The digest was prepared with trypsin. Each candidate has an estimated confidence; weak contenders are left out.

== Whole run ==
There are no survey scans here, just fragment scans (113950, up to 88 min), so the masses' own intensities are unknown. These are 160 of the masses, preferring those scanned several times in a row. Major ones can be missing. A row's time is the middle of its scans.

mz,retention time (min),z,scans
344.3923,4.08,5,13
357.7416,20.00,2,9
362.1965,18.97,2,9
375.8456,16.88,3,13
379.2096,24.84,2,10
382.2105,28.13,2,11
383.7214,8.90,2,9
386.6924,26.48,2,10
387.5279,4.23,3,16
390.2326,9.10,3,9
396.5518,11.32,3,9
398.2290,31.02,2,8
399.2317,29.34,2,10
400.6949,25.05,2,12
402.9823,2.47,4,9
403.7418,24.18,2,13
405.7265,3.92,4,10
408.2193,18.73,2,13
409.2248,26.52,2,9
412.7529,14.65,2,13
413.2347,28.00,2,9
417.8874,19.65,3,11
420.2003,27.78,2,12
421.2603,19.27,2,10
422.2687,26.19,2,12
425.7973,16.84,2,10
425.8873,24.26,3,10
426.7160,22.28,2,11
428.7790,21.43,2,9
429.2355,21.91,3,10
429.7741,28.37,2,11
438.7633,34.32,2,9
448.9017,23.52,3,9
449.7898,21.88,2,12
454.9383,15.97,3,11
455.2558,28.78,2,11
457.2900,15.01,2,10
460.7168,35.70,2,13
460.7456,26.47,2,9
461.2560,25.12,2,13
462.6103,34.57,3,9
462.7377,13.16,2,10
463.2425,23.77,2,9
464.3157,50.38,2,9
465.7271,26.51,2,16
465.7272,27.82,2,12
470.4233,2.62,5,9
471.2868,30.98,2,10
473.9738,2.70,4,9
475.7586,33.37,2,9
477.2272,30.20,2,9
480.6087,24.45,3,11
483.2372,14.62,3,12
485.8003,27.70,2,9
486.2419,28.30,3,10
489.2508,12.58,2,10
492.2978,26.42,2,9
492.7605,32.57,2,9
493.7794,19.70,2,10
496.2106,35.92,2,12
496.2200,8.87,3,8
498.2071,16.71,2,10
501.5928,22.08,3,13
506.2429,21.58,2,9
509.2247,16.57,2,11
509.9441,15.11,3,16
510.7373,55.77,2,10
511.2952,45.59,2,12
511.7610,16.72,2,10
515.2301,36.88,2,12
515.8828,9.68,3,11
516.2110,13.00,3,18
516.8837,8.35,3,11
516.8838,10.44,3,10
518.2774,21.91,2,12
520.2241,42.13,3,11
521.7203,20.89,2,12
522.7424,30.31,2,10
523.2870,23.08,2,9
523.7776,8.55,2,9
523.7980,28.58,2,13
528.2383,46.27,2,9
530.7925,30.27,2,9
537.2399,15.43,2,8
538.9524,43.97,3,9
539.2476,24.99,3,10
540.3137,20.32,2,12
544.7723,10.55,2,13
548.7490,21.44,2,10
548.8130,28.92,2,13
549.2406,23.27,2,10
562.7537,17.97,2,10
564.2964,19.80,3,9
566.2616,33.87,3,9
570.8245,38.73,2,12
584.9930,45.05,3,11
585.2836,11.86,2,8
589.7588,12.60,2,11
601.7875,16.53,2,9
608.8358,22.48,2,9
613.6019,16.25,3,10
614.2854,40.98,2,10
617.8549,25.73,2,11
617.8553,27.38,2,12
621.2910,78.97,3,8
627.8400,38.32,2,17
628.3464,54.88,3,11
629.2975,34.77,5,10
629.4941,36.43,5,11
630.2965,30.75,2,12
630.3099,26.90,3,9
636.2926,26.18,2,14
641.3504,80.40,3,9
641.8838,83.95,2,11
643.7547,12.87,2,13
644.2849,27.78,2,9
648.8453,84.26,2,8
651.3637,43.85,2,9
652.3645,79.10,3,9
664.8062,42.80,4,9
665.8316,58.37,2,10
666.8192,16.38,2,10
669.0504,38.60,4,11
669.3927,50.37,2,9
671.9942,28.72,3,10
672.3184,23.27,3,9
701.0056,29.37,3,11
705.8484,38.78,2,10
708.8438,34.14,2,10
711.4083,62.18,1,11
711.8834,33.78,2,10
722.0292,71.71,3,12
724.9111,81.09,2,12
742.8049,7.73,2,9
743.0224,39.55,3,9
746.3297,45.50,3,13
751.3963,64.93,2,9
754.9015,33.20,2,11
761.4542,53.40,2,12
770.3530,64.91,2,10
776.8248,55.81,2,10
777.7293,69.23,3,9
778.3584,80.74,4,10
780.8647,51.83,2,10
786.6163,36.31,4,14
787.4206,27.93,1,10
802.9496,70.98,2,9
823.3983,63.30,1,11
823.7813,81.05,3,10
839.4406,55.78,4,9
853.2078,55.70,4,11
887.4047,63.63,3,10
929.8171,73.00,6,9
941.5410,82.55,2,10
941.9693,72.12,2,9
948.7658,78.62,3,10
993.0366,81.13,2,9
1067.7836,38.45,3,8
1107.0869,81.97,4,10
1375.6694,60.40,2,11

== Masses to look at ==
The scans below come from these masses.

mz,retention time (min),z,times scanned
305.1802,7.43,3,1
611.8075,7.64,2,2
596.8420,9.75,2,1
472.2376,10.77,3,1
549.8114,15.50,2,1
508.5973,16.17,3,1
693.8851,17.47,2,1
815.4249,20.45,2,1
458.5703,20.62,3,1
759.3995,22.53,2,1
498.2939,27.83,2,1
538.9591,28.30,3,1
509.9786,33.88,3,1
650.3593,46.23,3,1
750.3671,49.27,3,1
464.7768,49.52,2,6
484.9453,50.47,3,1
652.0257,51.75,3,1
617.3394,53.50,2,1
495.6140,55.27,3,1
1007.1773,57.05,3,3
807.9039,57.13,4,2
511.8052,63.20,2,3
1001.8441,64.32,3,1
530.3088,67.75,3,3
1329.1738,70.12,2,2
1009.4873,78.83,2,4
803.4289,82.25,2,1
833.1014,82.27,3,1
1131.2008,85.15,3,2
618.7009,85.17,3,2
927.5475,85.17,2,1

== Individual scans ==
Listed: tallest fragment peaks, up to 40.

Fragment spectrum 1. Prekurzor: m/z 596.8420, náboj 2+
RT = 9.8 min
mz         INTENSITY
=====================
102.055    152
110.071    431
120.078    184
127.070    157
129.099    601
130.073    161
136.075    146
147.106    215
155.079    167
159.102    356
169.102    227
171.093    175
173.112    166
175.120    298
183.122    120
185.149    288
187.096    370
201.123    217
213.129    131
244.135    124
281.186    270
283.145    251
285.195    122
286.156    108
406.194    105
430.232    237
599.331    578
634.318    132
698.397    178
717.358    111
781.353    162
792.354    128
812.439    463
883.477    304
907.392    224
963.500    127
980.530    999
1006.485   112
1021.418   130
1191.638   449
Peptide call: VLPANVGQAPAR
Assignment confidence: firm, 99%
What each peak is: 175.120 -> y1; 599.331 -> y6; 698.397 -> y7; 812.439 -> y8; 883.477 -> y9; 980.530 -> y10; 963.500 -> y10-NH3

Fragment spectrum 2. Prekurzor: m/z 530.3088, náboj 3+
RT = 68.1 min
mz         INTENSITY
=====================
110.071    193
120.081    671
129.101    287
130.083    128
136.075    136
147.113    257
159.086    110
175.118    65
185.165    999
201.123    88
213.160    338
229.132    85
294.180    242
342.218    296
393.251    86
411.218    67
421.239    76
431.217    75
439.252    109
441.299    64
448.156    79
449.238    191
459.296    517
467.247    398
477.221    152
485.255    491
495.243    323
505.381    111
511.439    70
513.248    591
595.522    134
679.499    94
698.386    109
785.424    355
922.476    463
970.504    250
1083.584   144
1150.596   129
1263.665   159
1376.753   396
Peptide call: LVLLDLHSSGFIFK
Assignment confidence: firm, 99%
What each peak is: 147.113 -> y1; 294.180 -> y2; 698.386 -> y6; 785.424 -> y7; 922.476 -> y8; 1150.596 -> y10; 1263.665 -> y11; 1376.753 -> y12; 213.160 -> b2; 129.101 -> y1-H2O; 185.165 -> a2; 110.071 -> H immonium; 120.081 -> F immonium

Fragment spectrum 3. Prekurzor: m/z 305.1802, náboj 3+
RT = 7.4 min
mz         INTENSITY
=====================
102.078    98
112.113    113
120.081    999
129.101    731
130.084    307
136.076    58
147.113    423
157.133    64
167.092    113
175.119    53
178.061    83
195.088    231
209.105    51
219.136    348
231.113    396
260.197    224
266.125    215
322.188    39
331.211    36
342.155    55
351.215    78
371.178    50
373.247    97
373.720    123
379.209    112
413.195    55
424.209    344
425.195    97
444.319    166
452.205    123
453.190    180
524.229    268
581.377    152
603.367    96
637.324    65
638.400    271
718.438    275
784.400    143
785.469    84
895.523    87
Peptide call: QFGHAILK
Assignment confidence: firm, 99%
What each peak is: 147.113 -> y1; 260.197 -> y2; 444.319 -> y4; 581.377 -> y5; 638.400 -> y6; 785.469 -> y7; 129.101 -> y1-H2O; 130.084 -> y1-NH3; 452.205 -> b4-H2O; 453.190 -> b4-NH3; 524.229 -> b5-NH3; 167.092 -> int. GH-CO; 195.088 -> int. GH; 209.105 -> int. HA; 266.125 -> int. GHA; 322.188 -> int. HAI; 342.155 -> int. FGH; 379.209 -> int. GHAI; 413.195 -> int. FGHA; 120.081 -> F immonium

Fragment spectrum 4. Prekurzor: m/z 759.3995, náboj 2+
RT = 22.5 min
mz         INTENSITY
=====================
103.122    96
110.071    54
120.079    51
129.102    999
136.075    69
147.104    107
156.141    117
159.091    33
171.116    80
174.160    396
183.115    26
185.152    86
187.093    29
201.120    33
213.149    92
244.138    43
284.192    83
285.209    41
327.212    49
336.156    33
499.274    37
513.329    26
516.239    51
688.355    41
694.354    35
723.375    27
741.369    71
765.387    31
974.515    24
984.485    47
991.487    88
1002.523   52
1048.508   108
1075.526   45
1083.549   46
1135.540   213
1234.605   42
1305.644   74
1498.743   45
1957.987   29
Peptide call: IVAVSGPEAYEVQR
Assignment confidence: firm, 99%
What each peak is: 694.354 -> y5; 765.387 -> y6; 991.487 -> y8; 1048.508 -> y9; 1135.540 -> y10; 1234.605 -> y11; 1305.644 -> y12; 516.239 -> y9-NH3²⁺; 136.075 -> Y immonium

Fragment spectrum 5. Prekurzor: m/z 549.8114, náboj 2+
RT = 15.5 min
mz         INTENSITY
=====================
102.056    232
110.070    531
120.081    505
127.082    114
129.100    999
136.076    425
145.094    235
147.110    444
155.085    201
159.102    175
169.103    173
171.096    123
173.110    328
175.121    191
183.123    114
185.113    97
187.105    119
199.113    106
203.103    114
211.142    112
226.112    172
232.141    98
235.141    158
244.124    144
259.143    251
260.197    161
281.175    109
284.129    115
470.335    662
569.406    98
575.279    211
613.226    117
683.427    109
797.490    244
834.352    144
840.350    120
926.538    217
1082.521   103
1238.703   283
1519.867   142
Peptide call: ATENNVPLIK
Assignment confidence: firm, 99%
What each peak is: 147.110 -> y1; 260.197 -> y2; 470.335 -> y4; 569.406 -> y5; 797.490 -> y7; 926.538 -> y8; 155.085 -> b2-H2O; 284.129 -> b3-H2O; 102.056 -> E immonium

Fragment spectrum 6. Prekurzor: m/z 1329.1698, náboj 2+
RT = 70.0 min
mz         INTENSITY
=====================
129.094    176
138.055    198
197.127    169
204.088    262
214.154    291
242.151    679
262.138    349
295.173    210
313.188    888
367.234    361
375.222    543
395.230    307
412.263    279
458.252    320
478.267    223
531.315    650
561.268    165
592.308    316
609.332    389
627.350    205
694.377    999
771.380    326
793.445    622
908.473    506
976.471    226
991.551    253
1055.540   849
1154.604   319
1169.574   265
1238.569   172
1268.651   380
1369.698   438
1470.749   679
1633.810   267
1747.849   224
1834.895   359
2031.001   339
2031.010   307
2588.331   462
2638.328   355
Peptide call: QLAVTNPVSNYTTNVFDVYGVIDK
Assignment confidence: firm, 99%
What each peak is: 262.138 -> y2; 375.222 -> y3; 531.315 -> y5; 694.377 -> y6; 793.445 -> y7; 908.473 -> y8; 1055.540 -> y9; 1154.604 -> y10; 1268.651 -> y11; 1369.698 -> y12; 1470.749 -> y13; 1633.810 -> y14; 1747.849 -> y15; 1834.895 -> y16; 2031.010 -> y18; 242.151 -> b2; 313.188 -> b3; 627.350 -> b6; 295.173 -> b3-H2O; 395.230 -> b4-NH3; 609.332 -> b6-H2O; 214.154 -> a2; 197.127 -> int. PV; 561.268 -> int. PVSNY

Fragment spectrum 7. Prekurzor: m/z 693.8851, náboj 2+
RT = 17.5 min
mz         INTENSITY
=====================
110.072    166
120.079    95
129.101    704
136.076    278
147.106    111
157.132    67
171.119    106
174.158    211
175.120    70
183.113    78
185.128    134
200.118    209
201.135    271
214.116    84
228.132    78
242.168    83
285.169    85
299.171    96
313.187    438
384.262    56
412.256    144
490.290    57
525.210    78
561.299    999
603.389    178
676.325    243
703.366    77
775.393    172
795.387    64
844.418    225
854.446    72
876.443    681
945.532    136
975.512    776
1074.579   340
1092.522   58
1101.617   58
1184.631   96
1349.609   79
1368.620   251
Peptide call: IAQVVTVDPSTTR
Assignment confidence: firm, 99%
What each peak is: 175.120 -> y1; 561.299 -> y5; 676.325 -> y6; 775.393 -> y7; 876.443 -> y8; 975.512 -> y9; 1074.579 -> y10; 185.128 -> b2; 313.187 -> b3; 412.256 -> b4; 1184.631 -> y11-H2O; 157.132 -> a2; 384.262 -> a4; 299.171 -> int. AQV

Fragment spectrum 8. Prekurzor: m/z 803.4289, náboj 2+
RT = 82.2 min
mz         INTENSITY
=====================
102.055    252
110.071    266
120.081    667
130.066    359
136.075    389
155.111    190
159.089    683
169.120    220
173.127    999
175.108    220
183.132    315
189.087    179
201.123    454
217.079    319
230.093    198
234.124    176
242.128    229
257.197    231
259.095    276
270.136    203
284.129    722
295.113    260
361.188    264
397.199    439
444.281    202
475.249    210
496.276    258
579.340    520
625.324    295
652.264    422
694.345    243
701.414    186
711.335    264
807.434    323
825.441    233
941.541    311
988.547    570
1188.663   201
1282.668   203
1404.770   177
Peptide call: SISESLWTLINDVK with an M+1 precursor
Assignment confidence: tentative, 60%
What each peak is: 475.249 -> y4; 701.414 -> y6; 988.547 -> y8; 1188.663 -> y10; 201.123 -> b2; 173.127 -> a2; 102.055 -> E immonium; 159.089 -> W immonium

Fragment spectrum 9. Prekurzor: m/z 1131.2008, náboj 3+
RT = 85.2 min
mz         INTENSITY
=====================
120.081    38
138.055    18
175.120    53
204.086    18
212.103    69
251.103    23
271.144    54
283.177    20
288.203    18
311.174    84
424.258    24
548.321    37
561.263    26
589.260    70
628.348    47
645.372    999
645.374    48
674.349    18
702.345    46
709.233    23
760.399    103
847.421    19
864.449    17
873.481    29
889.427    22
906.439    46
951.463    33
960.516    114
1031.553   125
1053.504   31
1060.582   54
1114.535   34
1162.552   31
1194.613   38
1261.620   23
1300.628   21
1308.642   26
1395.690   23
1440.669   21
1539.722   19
Peptide call: DYPNVLGFFSGNEVINDDSNYASIDPPYIR
Assignment confidence: firm, 99%
What each peak is: 175.120 -> y1; 288.203 -> y2; 548.321 -> y4; 645.372 -> y5; 760.399 -> y6; 873.481 -> y7; 960.516 -> y8; 1031.553 -> y9; 1194.613 -> y10; 1308.642 -> y11; 1395.690 -> y12; 589.260 -> b5; 702.345 -> b6; 906.439 -> b8; 1053.504 -> b9; 1539.722 -> b14; 628.348 -> y5-NH3; 251.103 -> a2; 561.263 -> a5; 674.349 -> a6; 212.103 -> int. PN; 311.174 -> int. PNV; 424.258 -> int. PNVL; 120.081 -> F immonium

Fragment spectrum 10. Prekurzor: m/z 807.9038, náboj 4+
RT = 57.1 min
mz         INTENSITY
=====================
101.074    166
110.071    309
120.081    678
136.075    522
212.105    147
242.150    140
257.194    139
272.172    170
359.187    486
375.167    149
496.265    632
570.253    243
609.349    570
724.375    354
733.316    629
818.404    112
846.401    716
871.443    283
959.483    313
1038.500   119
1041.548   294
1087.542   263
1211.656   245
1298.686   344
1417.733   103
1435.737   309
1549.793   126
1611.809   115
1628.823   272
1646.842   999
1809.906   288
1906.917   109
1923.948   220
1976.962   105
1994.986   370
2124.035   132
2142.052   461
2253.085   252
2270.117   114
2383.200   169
Peptide call: KDDPNYILQFANYPNHSGLGLFDIHSPR
Assignment confidence: firm, 99%
What each peak is: 272.172 -> y2; 496.265 -> y4; 609.349 -> y5; 724.375 -> y6; 871.443 -> y7; 1041.548 -> y9; 1211.656 -> y11; 1298.686 -> y12; 1435.737 -> y13; 1549.793 -> y14; 1646.842 -> y15; 1809.906 -> y16; 1923.948 -> y17; 1994.986 -> y18; 2142.052 -> y19; 2270.117 -> y20; 2383.200 -> y21; 570.253 -> b5; 733.316 -> b6; 846.401 -> b7; 959.483 -> b8; 1087.542 -> b9; 1417.733 -> y13-H2O; 1628.823 -> y15-H2O; 1906.917 -> y17-NH3; 1976.962 -> y18-H2O; 2124.035 -> y19-H2O; 2253.085 -> y20-NH3; 818.404 -> a7; 212.105 -> int. PN; 242.150 -> int. LQ; 375.167 -> int. PNY; 110.071 -> H immonium; 120.081 -> F immonium; 136.075 -> Y immonium

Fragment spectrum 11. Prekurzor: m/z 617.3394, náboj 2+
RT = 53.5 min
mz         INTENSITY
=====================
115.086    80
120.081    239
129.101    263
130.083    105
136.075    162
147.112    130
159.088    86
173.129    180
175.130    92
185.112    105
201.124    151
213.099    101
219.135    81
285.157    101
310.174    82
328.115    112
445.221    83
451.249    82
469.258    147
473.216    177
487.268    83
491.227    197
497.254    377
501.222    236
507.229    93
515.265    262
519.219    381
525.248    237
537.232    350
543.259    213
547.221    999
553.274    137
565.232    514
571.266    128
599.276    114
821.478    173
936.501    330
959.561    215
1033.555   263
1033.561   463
Peptide call: ISPDDLIGLYK
Assignment confidence: firm, 99%
What each peak is: 147.112 -> y1; 310.174 -> y2; 821.478 -> y7; 936.501 -> y8; 1033.555 -> y9; 201.124 -> b2; 129.101 -> y1-H2O; 173.129 -> a2; 136.075 -> Y immonium

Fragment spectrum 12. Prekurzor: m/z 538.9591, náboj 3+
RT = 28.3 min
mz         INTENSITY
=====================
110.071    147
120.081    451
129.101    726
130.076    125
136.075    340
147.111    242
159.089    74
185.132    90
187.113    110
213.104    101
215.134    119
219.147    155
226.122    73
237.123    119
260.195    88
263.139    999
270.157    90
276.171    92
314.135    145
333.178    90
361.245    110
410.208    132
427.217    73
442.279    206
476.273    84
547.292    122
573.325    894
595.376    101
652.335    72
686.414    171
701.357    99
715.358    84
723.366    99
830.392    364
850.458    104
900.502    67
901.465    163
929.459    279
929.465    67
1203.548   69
Peptide call: DKDKDLDVLPDTLK
Assignment confidence: firm, 99%
What each peak is: 147.111 -> y1; 260.195 -> y2; 361.245 -> y3; 476.273 -> y4; 573.325 -> y5; 686.414 -> y6; 900.502 -> y8; 715.358 -> b6; 830.392 -> b7; 929.459 -> b8; 129.101 -> y1-H2O; 226.122 -> b2-H2O; 901.465 -> a8; 314.135 -> int. PDT; 427.217 -> int. LPDT

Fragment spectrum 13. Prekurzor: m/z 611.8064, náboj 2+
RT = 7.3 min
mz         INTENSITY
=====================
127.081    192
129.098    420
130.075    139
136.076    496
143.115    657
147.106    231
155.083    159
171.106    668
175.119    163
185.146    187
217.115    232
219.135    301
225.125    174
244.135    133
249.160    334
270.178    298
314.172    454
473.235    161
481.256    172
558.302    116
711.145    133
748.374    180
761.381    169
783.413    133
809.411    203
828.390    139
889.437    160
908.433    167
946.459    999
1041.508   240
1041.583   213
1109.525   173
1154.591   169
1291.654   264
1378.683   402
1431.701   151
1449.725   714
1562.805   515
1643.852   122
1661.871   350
Peptide call: LYGGATQVEER
Assignment confidence: firm, 99%
What each peak is: 175.119 -> y1; 761.381 -> y6; 889.437 -> y8; 946.459 -> y9; 1109.525 -> y10; 249.160 -> a2; 136.076 -> Y immonium
Further peaks fit a co-eluting peptide: AVVLASHLGRPNGSPNDK/3 at m/z 611.33, with 473.235 -> y4; 828.390 -> y8; 1041.508 -> y10; 1154.591 -> y11; 1291.654 -> y12; 1378.683 -> y13; 1449.725 -> y14; 1562.805 -> y15; 1661.871 -> y16

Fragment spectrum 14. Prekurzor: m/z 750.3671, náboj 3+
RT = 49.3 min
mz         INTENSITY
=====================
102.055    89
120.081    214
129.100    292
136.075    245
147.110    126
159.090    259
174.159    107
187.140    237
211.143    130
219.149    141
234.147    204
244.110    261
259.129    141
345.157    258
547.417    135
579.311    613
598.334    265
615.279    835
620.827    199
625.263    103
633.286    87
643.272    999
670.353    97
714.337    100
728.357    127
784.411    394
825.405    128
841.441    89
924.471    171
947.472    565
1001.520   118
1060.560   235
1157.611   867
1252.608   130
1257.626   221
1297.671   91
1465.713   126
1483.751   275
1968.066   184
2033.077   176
Peptide call: KGTETLIEEYDELVDHTEK
Assignment confidence: good, 90%
What each peak is: 147.110 -> y1; 728.357 -> y6; 841.441 -> y7; 259.129 -> b5²⁺; 1001.520 -> b9; 102.055 -> E immonium; 136.075 -> Y immonium

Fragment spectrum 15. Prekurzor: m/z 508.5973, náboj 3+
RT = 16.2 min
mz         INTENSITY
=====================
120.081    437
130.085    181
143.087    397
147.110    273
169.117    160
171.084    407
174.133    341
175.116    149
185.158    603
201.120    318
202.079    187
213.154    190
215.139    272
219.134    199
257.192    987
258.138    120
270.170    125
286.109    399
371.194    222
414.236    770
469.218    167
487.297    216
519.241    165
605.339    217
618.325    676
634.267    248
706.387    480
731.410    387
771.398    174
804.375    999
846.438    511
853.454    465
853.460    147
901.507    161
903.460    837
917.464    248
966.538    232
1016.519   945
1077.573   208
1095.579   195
Peptide call: NSNIELFTTNSKR
Assignment confidence: firm, 99%
What each peak is: 175.116 -> y1; 605.339 -> y5; 706.387 -> y6; 853.454 -> y7; 966.538 -> y8; 1095.579 -> y9; 202.079 -> b2; 1077.573 -> y9-H2O; 120.081 -> F immonium
Further peaks fit a co-eluting peptide: VLGIDAGDEK/2 at m/z 508.77, with 519.241 -> y5; 634.267 -> y6; 804.375 -> y8; 917.464 -> y9

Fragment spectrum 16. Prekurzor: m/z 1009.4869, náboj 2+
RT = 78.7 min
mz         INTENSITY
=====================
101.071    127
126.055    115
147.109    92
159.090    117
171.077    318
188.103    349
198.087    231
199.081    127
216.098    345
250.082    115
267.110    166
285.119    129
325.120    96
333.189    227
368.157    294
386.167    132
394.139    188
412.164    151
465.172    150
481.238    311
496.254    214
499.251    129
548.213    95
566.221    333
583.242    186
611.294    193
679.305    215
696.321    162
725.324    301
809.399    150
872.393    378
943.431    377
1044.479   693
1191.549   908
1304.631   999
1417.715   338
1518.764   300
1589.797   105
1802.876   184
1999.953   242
Peptide call: unidentified

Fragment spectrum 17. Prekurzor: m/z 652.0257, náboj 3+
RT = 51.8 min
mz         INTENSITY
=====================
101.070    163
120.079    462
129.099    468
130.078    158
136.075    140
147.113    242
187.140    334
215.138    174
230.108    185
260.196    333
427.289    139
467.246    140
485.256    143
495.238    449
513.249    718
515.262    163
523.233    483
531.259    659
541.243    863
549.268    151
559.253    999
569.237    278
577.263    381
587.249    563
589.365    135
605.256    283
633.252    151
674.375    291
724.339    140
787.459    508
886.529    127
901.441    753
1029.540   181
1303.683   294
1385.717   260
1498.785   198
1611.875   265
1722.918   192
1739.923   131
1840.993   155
Peptide call: LTQLLENLKPDQWDIK
Assignment confidence: firm, 99%
What each peak is: 147.113 -> y1; 260.196 -> y2; 901.441 -> y7; 1029.540 -> y8; 515.262 -> y8²⁺; 1385.717 -> y11; 1498.785 -> y12; 1611.875 -> y13; 1739.923 -> y14; 1840.993 -> y15; 215.138 -> b2; 1722.918 -> y14-NH3; 101.070 -> Q immonium

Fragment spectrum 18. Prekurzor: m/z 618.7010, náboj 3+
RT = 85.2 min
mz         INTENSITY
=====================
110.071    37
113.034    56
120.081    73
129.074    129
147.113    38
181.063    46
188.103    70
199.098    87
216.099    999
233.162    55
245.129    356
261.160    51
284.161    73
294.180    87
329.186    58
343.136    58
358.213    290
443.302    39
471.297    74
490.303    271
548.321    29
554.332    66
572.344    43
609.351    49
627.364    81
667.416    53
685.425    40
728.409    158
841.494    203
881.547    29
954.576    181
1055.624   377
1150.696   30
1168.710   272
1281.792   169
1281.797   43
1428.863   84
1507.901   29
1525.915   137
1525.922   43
Peptide call: TNIPFLLTLLTHPVFK
Assignment confidence: firm, 99%
What each peak is: 147.113 -> y1; 294.180 -> y2; 490.303 -> y4; 627.364 -> y5; 728.409 -> y6; 841.494 -> y7; 954.576 -> y8; 1055.624 -> y9; 1168.710 -> y10; 1281.792 -> y11; 1428.863 -> y12; 1525.915 -> y13; 216.099 -> b2; 329.186 -> b3; 1150.696 -> y10-H2O; 1507.901 -> y13-H2O; 188.103 -> a2; 245.129 -> int. PF; 261.160 -> int. FL; 358.213 -> int. IPF; 471.297 -> int. IPFL; 572.344 -> int. PFLLT; 685.425 -> int. PFLLTL; 110.071 -> H immonium; 120.081 -> F immonium

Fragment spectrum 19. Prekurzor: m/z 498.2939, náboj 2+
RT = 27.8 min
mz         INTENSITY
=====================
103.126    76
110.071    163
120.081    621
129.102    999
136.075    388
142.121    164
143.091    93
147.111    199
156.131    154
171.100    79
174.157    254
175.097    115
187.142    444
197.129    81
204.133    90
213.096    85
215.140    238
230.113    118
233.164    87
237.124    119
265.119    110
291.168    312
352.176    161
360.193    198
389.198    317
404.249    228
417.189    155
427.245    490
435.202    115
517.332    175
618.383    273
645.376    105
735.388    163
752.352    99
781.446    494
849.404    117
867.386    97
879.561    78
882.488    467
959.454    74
Peptide call: ITYTILSGK
Assignment confidence: firm, 99%
What each peak is: 147.111 -> y1; 204.133 -> y2; 291.168 -> y3; 404.249 -> y4; 517.332 -> y5; 618.383 -> y6; 781.446 -> y7; 882.488 -> y8; 215.140 -> b2; 129.102 -> y1-H2O; 197.129 -> b2-H2O; 360.193 -> b3-H2O; 187.142 -> a2; 237.124 -> int. TY-CO; 265.119 -> int. TY; 136.075 -> Y immonium

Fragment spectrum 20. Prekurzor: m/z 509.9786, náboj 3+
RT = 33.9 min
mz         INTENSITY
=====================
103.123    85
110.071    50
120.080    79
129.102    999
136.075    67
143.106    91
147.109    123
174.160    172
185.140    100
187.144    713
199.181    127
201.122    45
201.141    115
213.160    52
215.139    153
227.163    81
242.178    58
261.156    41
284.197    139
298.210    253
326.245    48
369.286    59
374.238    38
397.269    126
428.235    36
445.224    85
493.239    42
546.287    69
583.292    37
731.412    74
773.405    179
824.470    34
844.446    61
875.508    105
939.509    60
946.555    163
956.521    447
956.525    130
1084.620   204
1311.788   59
Peptide call: TLIIKLQAVGDLNK with an M+2 precursor
Assignment confidence: tentative, 45%
Also possible: TLIIKLQ(deam)AVGDLNK with an M+1 precursor, speculative, 15%
What each peak is, taking the likeliest candidate: 261.156 -> y2; 374.238 -> y3; 546.287 -> y5; 844.446 -> y8; 1311.788 -> y12; 215.139 -> b2; 129.102 -> y1-H2O; 939.509 -> y9-H2O; 397.269 -> b7-NH3²⁺; 187.144 -> a2

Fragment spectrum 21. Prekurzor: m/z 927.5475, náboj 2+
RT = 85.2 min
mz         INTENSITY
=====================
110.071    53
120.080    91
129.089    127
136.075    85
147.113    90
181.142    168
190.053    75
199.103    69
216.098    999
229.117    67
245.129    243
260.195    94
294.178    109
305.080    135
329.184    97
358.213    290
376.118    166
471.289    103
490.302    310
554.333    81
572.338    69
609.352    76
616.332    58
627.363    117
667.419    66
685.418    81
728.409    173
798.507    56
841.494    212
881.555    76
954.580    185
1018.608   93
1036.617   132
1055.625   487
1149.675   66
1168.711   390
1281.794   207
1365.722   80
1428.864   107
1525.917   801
Same neutral mass as scan 18, at another charge and at about the same time. Recurring here: scan 18's y6, y7, y8, y9, y10, y11, y12 and y13.
Peptide call: TNIPFLLTLLTHPVFK
Assignment confidence: firm, 99%
What each peak is: 147.113 -> y1; 294.178 -> y2; 490.302 -> y4; 627.363 -> y5; 728.409 -> y6; 841.494 -> y7; 954.580 -> y8; 1055.625 -> y9; 1168.711 -> y10; 1281.794 -> y11; 1428.864 -> y12; 1525.917 -> y13; 216.098 -> b2; 329.184 -> b3; 245.129 -> int. PF; 358.213 -> int. IPF; 110.071 -> H immonium; 120.080 -> F immonium

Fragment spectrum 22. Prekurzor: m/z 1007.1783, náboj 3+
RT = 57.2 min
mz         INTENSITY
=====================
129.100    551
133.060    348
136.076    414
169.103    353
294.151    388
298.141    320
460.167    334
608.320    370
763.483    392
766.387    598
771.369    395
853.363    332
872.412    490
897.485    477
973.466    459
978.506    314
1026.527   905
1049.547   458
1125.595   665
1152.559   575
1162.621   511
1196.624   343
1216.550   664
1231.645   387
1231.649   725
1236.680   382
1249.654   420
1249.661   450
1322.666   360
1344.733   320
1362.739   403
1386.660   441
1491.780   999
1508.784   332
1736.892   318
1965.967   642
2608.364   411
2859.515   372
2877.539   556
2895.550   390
Peptide call: APEALFHPSVLSLEAAGIDQTTYNSIM(ox)K
Assignment confidence: good, 90%
What each peak is: 294.151 -> y2; 771.369 -> y6; 872.412 -> y7; 973.466 -> y8; 1216.550 -> y10; 1386.660 -> y12; 298.141 -> b3; 766.387 -> b7; 1049.547 -> b10; 1162.621 -> b11; 1249.654 -> b12; 1362.739 -> b13; 1491.780 -> b14; 1152.559 -> y10-CH4SO; 1026.527 -> y19-H2O²⁺; 1231.645 -> b12-H2O; 1344.733 -> b13-H2O; 136.076 -> Y immonium

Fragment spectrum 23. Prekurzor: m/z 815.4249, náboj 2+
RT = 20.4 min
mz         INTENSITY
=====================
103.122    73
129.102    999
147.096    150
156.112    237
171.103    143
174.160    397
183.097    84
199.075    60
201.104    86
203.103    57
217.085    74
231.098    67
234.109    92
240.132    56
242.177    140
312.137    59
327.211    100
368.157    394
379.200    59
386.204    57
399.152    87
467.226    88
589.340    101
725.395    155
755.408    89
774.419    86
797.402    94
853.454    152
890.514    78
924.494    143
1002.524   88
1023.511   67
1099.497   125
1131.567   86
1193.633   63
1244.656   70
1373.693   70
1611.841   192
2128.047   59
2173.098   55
Peptide call: QKELEEVANPIMTK
Assignment confidence: good, 90%
What each peak is: 379.200 -> y3; 589.340 -> y5; 774.419 -> y7; 1002.524 -> y9; 1131.567 -> y10; 1244.656 -> y11; 1373.693 -> y12; 386.204 -> b3; 129.102 -> y1-H2O; 240.132 -> b2-NH3; 1023.511 -> b9-H2O

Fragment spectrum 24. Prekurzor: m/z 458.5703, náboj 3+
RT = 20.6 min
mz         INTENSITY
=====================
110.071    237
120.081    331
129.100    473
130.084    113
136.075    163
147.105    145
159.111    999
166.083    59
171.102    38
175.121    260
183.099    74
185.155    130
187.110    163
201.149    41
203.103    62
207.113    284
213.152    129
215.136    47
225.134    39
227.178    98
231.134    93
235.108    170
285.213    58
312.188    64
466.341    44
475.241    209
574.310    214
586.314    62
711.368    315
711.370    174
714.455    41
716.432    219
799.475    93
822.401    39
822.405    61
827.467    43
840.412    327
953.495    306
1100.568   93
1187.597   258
Peptide call: SVSFLEHVYHR
Assignment confidence: firm, 99%
What each peak is: 175.121 -> y1; 475.241 -> y3; 574.310 -> y4; 711.368 -> y5; 840.412 -> y6; 953.495 -> y7; 1100.568 -> y8; 1187.597 -> y9; 187.110 -> b2; 822.401 -> y6-H2O; 159.111 -> a2; 207.113 -> int. SF-CO; 235.108 -> int. SF; 110.071 -> H immonium; 120.081 -> F immonium; 136.075 -> Y immonium

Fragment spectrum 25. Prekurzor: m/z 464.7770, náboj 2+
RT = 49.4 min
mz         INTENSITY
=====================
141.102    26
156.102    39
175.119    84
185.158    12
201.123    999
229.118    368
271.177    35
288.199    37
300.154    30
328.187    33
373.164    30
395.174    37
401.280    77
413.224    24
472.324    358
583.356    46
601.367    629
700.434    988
Peptide call: DIVEALIR
Assignment confidence: firm, 99%
What each peak is: 175.119 -> y1; 472.324 -> y4; 601.367 -> y5; 700.434 -> y6; 229.118 -> b2; 328.187 -> b3; 271.177 -> y2-NH3; 583.356 -> y5-H2O; 201.123 -> a2; 300.154 -> int. VEA

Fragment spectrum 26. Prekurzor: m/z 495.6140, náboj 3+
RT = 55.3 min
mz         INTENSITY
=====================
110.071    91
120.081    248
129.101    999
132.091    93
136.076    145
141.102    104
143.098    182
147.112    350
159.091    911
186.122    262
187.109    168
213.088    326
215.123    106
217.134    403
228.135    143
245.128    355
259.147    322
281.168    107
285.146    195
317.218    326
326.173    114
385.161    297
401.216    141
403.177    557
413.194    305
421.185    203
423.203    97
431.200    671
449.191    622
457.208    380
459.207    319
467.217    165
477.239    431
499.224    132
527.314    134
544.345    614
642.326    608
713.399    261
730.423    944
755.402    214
Peptide call: GKPFPDIWNLGLK
Assignment confidence: firm, 99%
What each peak is: 147.112 -> y1; 317.218 -> y3; 544.345 -> y5; 730.423 -> y6; 186.122 -> b2; 642.326 -> b6; 755.402 -> b7; 129.101 -> y1-H2O; 527.314 -> y5-NH3; 713.399 -> y6-NH3; 326.173 -> int. PDI; 457.208 -> int. PFPD; 120.081 -> F immonium; 159.091 -> W immonium

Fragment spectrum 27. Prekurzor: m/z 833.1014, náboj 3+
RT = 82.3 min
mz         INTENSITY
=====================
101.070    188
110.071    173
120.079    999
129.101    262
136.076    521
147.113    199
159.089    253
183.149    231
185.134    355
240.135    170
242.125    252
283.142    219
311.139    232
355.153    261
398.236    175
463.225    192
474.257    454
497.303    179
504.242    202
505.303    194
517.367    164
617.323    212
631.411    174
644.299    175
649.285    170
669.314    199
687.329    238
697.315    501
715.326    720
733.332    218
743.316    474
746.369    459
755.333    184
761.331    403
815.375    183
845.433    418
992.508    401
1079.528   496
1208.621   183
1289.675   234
Peptide call: VGLQVVAYSSFGPLSFVELNNEK
Assignment confidence: good, 90%
What each peak is: 147.113 -> y1; 504.242 -> y4; 617.323 -> y5; 746.369 -> y6; 845.433 -> y7; 992.508 -> y8; 1079.528 -> y9; 1289.675 -> y11; 398.236 -> b4; 497.303 -> b5; 1208.621 -> b12; 129.101 -> a2; 101.070 -> Q immonium; 120.079 -> F immonium; 136.076 -> Y immonium

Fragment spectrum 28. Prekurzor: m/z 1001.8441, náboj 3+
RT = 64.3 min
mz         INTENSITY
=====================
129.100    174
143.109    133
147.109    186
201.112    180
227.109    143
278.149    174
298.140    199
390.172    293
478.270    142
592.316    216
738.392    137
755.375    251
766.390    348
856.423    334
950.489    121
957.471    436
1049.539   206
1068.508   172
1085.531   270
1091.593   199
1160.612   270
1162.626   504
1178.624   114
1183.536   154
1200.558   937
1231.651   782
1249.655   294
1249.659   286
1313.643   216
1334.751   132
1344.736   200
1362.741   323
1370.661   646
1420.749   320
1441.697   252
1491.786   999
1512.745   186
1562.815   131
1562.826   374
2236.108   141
Compared with scan 22, this peptide measures about 16.00 Da lighter. Recurring here: scan 22's b3, b7, b10, b11, b12, b13 and b14. Moved by the same mass: that scan's y6 to 755.375, y7 to 856.423, y8 to 957.471, y10 to 1200.558, y12 to 1370.661.
Peptide call: APEALFHPSVLSLEAAGIDQTTYNSIMK
Assignment confidence: firm, 99%
What each peak is: 478.270 -> y4; 592.316 -> y5; 755.375 -> y6; 856.423 -> y7; 957.471 -> y8; 1085.531 -> y9; 1200.558 -> y10; 1313.643 -> y11; 1370.661 -> y12; 1441.697 -> y13; 1512.745 -> y14; 298.140 -> b3; 766.390 -> b7; 1049.539 -> b10; 1162.626 -> b11; 1249.659 -> b12; 1362.741 -> b13; 1491.786 -> b14; 1562.826 -> b15; 1068.508 -> y9-NH3; 1183.536 -> y10-NH3; 1231.651 -> b12-H2O; 1344.736 -> b13-H2O; 738.392 -> a7; 1334.751 -> a13

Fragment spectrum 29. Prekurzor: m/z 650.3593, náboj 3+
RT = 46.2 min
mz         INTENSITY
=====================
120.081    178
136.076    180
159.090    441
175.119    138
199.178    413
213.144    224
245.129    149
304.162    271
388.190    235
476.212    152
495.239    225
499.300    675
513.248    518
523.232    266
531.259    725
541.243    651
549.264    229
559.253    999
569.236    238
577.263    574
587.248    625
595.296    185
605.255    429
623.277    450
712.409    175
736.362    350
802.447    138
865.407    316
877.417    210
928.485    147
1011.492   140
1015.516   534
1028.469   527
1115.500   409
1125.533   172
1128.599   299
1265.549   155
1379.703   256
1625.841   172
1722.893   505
Peptide call: ILPFVNHLSTDNVPNIR
Assignment confidence: firm, 99%
What each peak is: 175.119 -> y1; 499.300 -> y4; 712.409 -> y6; 928.485 -> y8; 1015.516 -> y9; 1128.599 -> y10; 1379.703 -> y12; 1625.841 -> y14; 1722.893 -> y15; 199.178 -> a2; 595.296 -> int. PFVNH; 120.081 -> F immonium
Further peaks fit a co-eluting peptide: WSYEIFGDER/2 at m/z 651.29, with 304.162 -> y2; 476.212 -> y4; 623.277 -> y5; 736.362 -> y6; 865.407 -> y7; 1028.469 -> y8; 1115.500 -> y9

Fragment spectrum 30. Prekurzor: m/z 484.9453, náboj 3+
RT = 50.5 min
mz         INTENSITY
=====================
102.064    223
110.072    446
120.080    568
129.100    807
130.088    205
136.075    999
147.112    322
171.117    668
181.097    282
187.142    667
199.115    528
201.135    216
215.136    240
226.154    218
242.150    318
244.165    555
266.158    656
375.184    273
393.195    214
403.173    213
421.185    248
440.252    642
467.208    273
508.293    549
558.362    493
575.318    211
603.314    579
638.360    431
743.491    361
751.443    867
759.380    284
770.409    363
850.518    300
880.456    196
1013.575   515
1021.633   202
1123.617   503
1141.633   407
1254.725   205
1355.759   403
Peptide call: PTIQYVLEHKPK
Assignment confidence: firm, 99%
What each peak is: 147.112 -> y1; 244.165 -> y2; 638.360 -> y5; 751.443 -> y6; 850.518 -> y7; 1013.575 -> y8; 1141.633 -> y9; 1254.725 -> y10; 1355.759 -> y11; 440.252 -> b4; 603.314 -> b5; 130.088 -> y1-NH3; 226.154 -> y2-H2O; 1123.617 -> y9-H2O; 181.097 -> b2-H2O; 575.318 -> a5; 242.150 -> int. IQ; 266.158 -> int. HK; 110.072 -> H immonium; 136.075 -> Y immonium

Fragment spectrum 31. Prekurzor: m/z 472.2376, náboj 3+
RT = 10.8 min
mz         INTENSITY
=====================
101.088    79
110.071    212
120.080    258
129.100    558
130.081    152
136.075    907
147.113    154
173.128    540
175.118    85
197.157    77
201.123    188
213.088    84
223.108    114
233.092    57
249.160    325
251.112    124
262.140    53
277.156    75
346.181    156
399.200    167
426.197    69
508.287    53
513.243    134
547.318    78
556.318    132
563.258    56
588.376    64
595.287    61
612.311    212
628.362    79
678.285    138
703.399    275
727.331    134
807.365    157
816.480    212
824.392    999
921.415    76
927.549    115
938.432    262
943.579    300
Peptide call: IYSLNPDVNHDK
Assignment confidence: firm, 99%
What each peak is: 147.113 -> y1; 262.140 -> y2; 399.200 -> y3; 513.243 -> y4; 612.311 -> y5; 727.331 -> y6; 824.392 -> y7; 938.432 -> y8; 277.156 -> b2; 595.287 -> y5-NH3; 807.365 -> y7-NH3; 921.415 -> y8-NH3; 346.181 -> b3-H2O; 249.160 -> a2; 173.128 -> int. SL-CO; 201.123 -> int. SL; 213.088 -> int. PD; 426.197 -> int. NPDV; 563.258 -> int. PDVNH; 678.285 -> int. PDVNHD; 110.071 -> H immonium; 136.075 -> Y immonium

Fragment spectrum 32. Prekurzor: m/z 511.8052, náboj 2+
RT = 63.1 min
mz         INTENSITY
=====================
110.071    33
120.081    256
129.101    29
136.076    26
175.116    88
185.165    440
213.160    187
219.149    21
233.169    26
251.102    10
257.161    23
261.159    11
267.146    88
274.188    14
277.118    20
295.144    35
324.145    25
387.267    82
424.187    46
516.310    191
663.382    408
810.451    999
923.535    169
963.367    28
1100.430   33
Peptide call: VLFFELVR
Assignment confidence: firm, 99%
What each peak is: 175.116 -> y1; 274.188 -> y2; 387.267 -> y3; 516.310 -> y4; 663.382 -> y5; 810.451 -> y6; 923.535 -> y7; 213.160 -> b2; 257.161 -> y2-NH3; 185.165 -> a2; 261.159 -> int. LF; 277.118 -> int. FE; 295.144 -> int. FF; 424.187 -> int. FFE; 120.081 -> F immonium

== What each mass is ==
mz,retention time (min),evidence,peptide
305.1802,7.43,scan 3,QFGHAILK
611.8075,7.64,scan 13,LYGGATQVEER
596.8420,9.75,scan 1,VLPANVGQAPAR
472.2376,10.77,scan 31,IYSLNPDVNHDK
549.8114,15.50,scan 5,ATENNVPLIK
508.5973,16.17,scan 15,NSNIELFTTNSKR
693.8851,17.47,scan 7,IAQVVTVDPSTTR
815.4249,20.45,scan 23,QKELEEVANPIMTK
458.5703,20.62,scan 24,SVSFLEHVYHR
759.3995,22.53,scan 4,IVAVSGPEAYEVQR
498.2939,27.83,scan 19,ITYTILSGK
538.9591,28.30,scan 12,DKDKDLDVLPDTLK
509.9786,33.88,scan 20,TLIIKLQAVGDLNK with an M+2 precursor (only a guess)
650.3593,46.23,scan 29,ILPFVNHLSTDNVPNIR
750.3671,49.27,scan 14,KGTETLIEEYDELVDHTEK
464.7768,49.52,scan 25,DIVEALIR
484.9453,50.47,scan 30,PTIQYVLEHKPK
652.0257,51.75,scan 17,LTQLLENLKPDQWDIK
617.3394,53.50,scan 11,ISPDDLIGLYK
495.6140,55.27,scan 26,GKPFPDIWNLGLK
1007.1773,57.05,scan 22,APEALFHPSVLSLEAAGIDQTTYNSIM(ox)K
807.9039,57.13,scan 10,KDDPNYILQFANYPNHSGLGLFDIHSPR
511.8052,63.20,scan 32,VLFFELVR
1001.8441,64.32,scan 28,APEALFHPSVLSLEAAGIDQTTYNSIMK
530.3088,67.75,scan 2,LVLLDLHSSGFIFK
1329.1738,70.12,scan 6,QLAVTNPVSNYTTNVFDVYGVIDK
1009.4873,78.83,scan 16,unassigned
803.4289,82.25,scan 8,SISESLWTLINDVK with an M+1 precursor (uncertain)
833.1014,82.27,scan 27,VGLQVVAYSSFGPLSFVELNNEK
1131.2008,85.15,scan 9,DYPNVLGFFSGNEVINDDSNYASIDPPYIR
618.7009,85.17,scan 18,TNIPFLLTLLTHPVFK
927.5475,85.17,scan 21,TNIPFLLTLLTHPVFK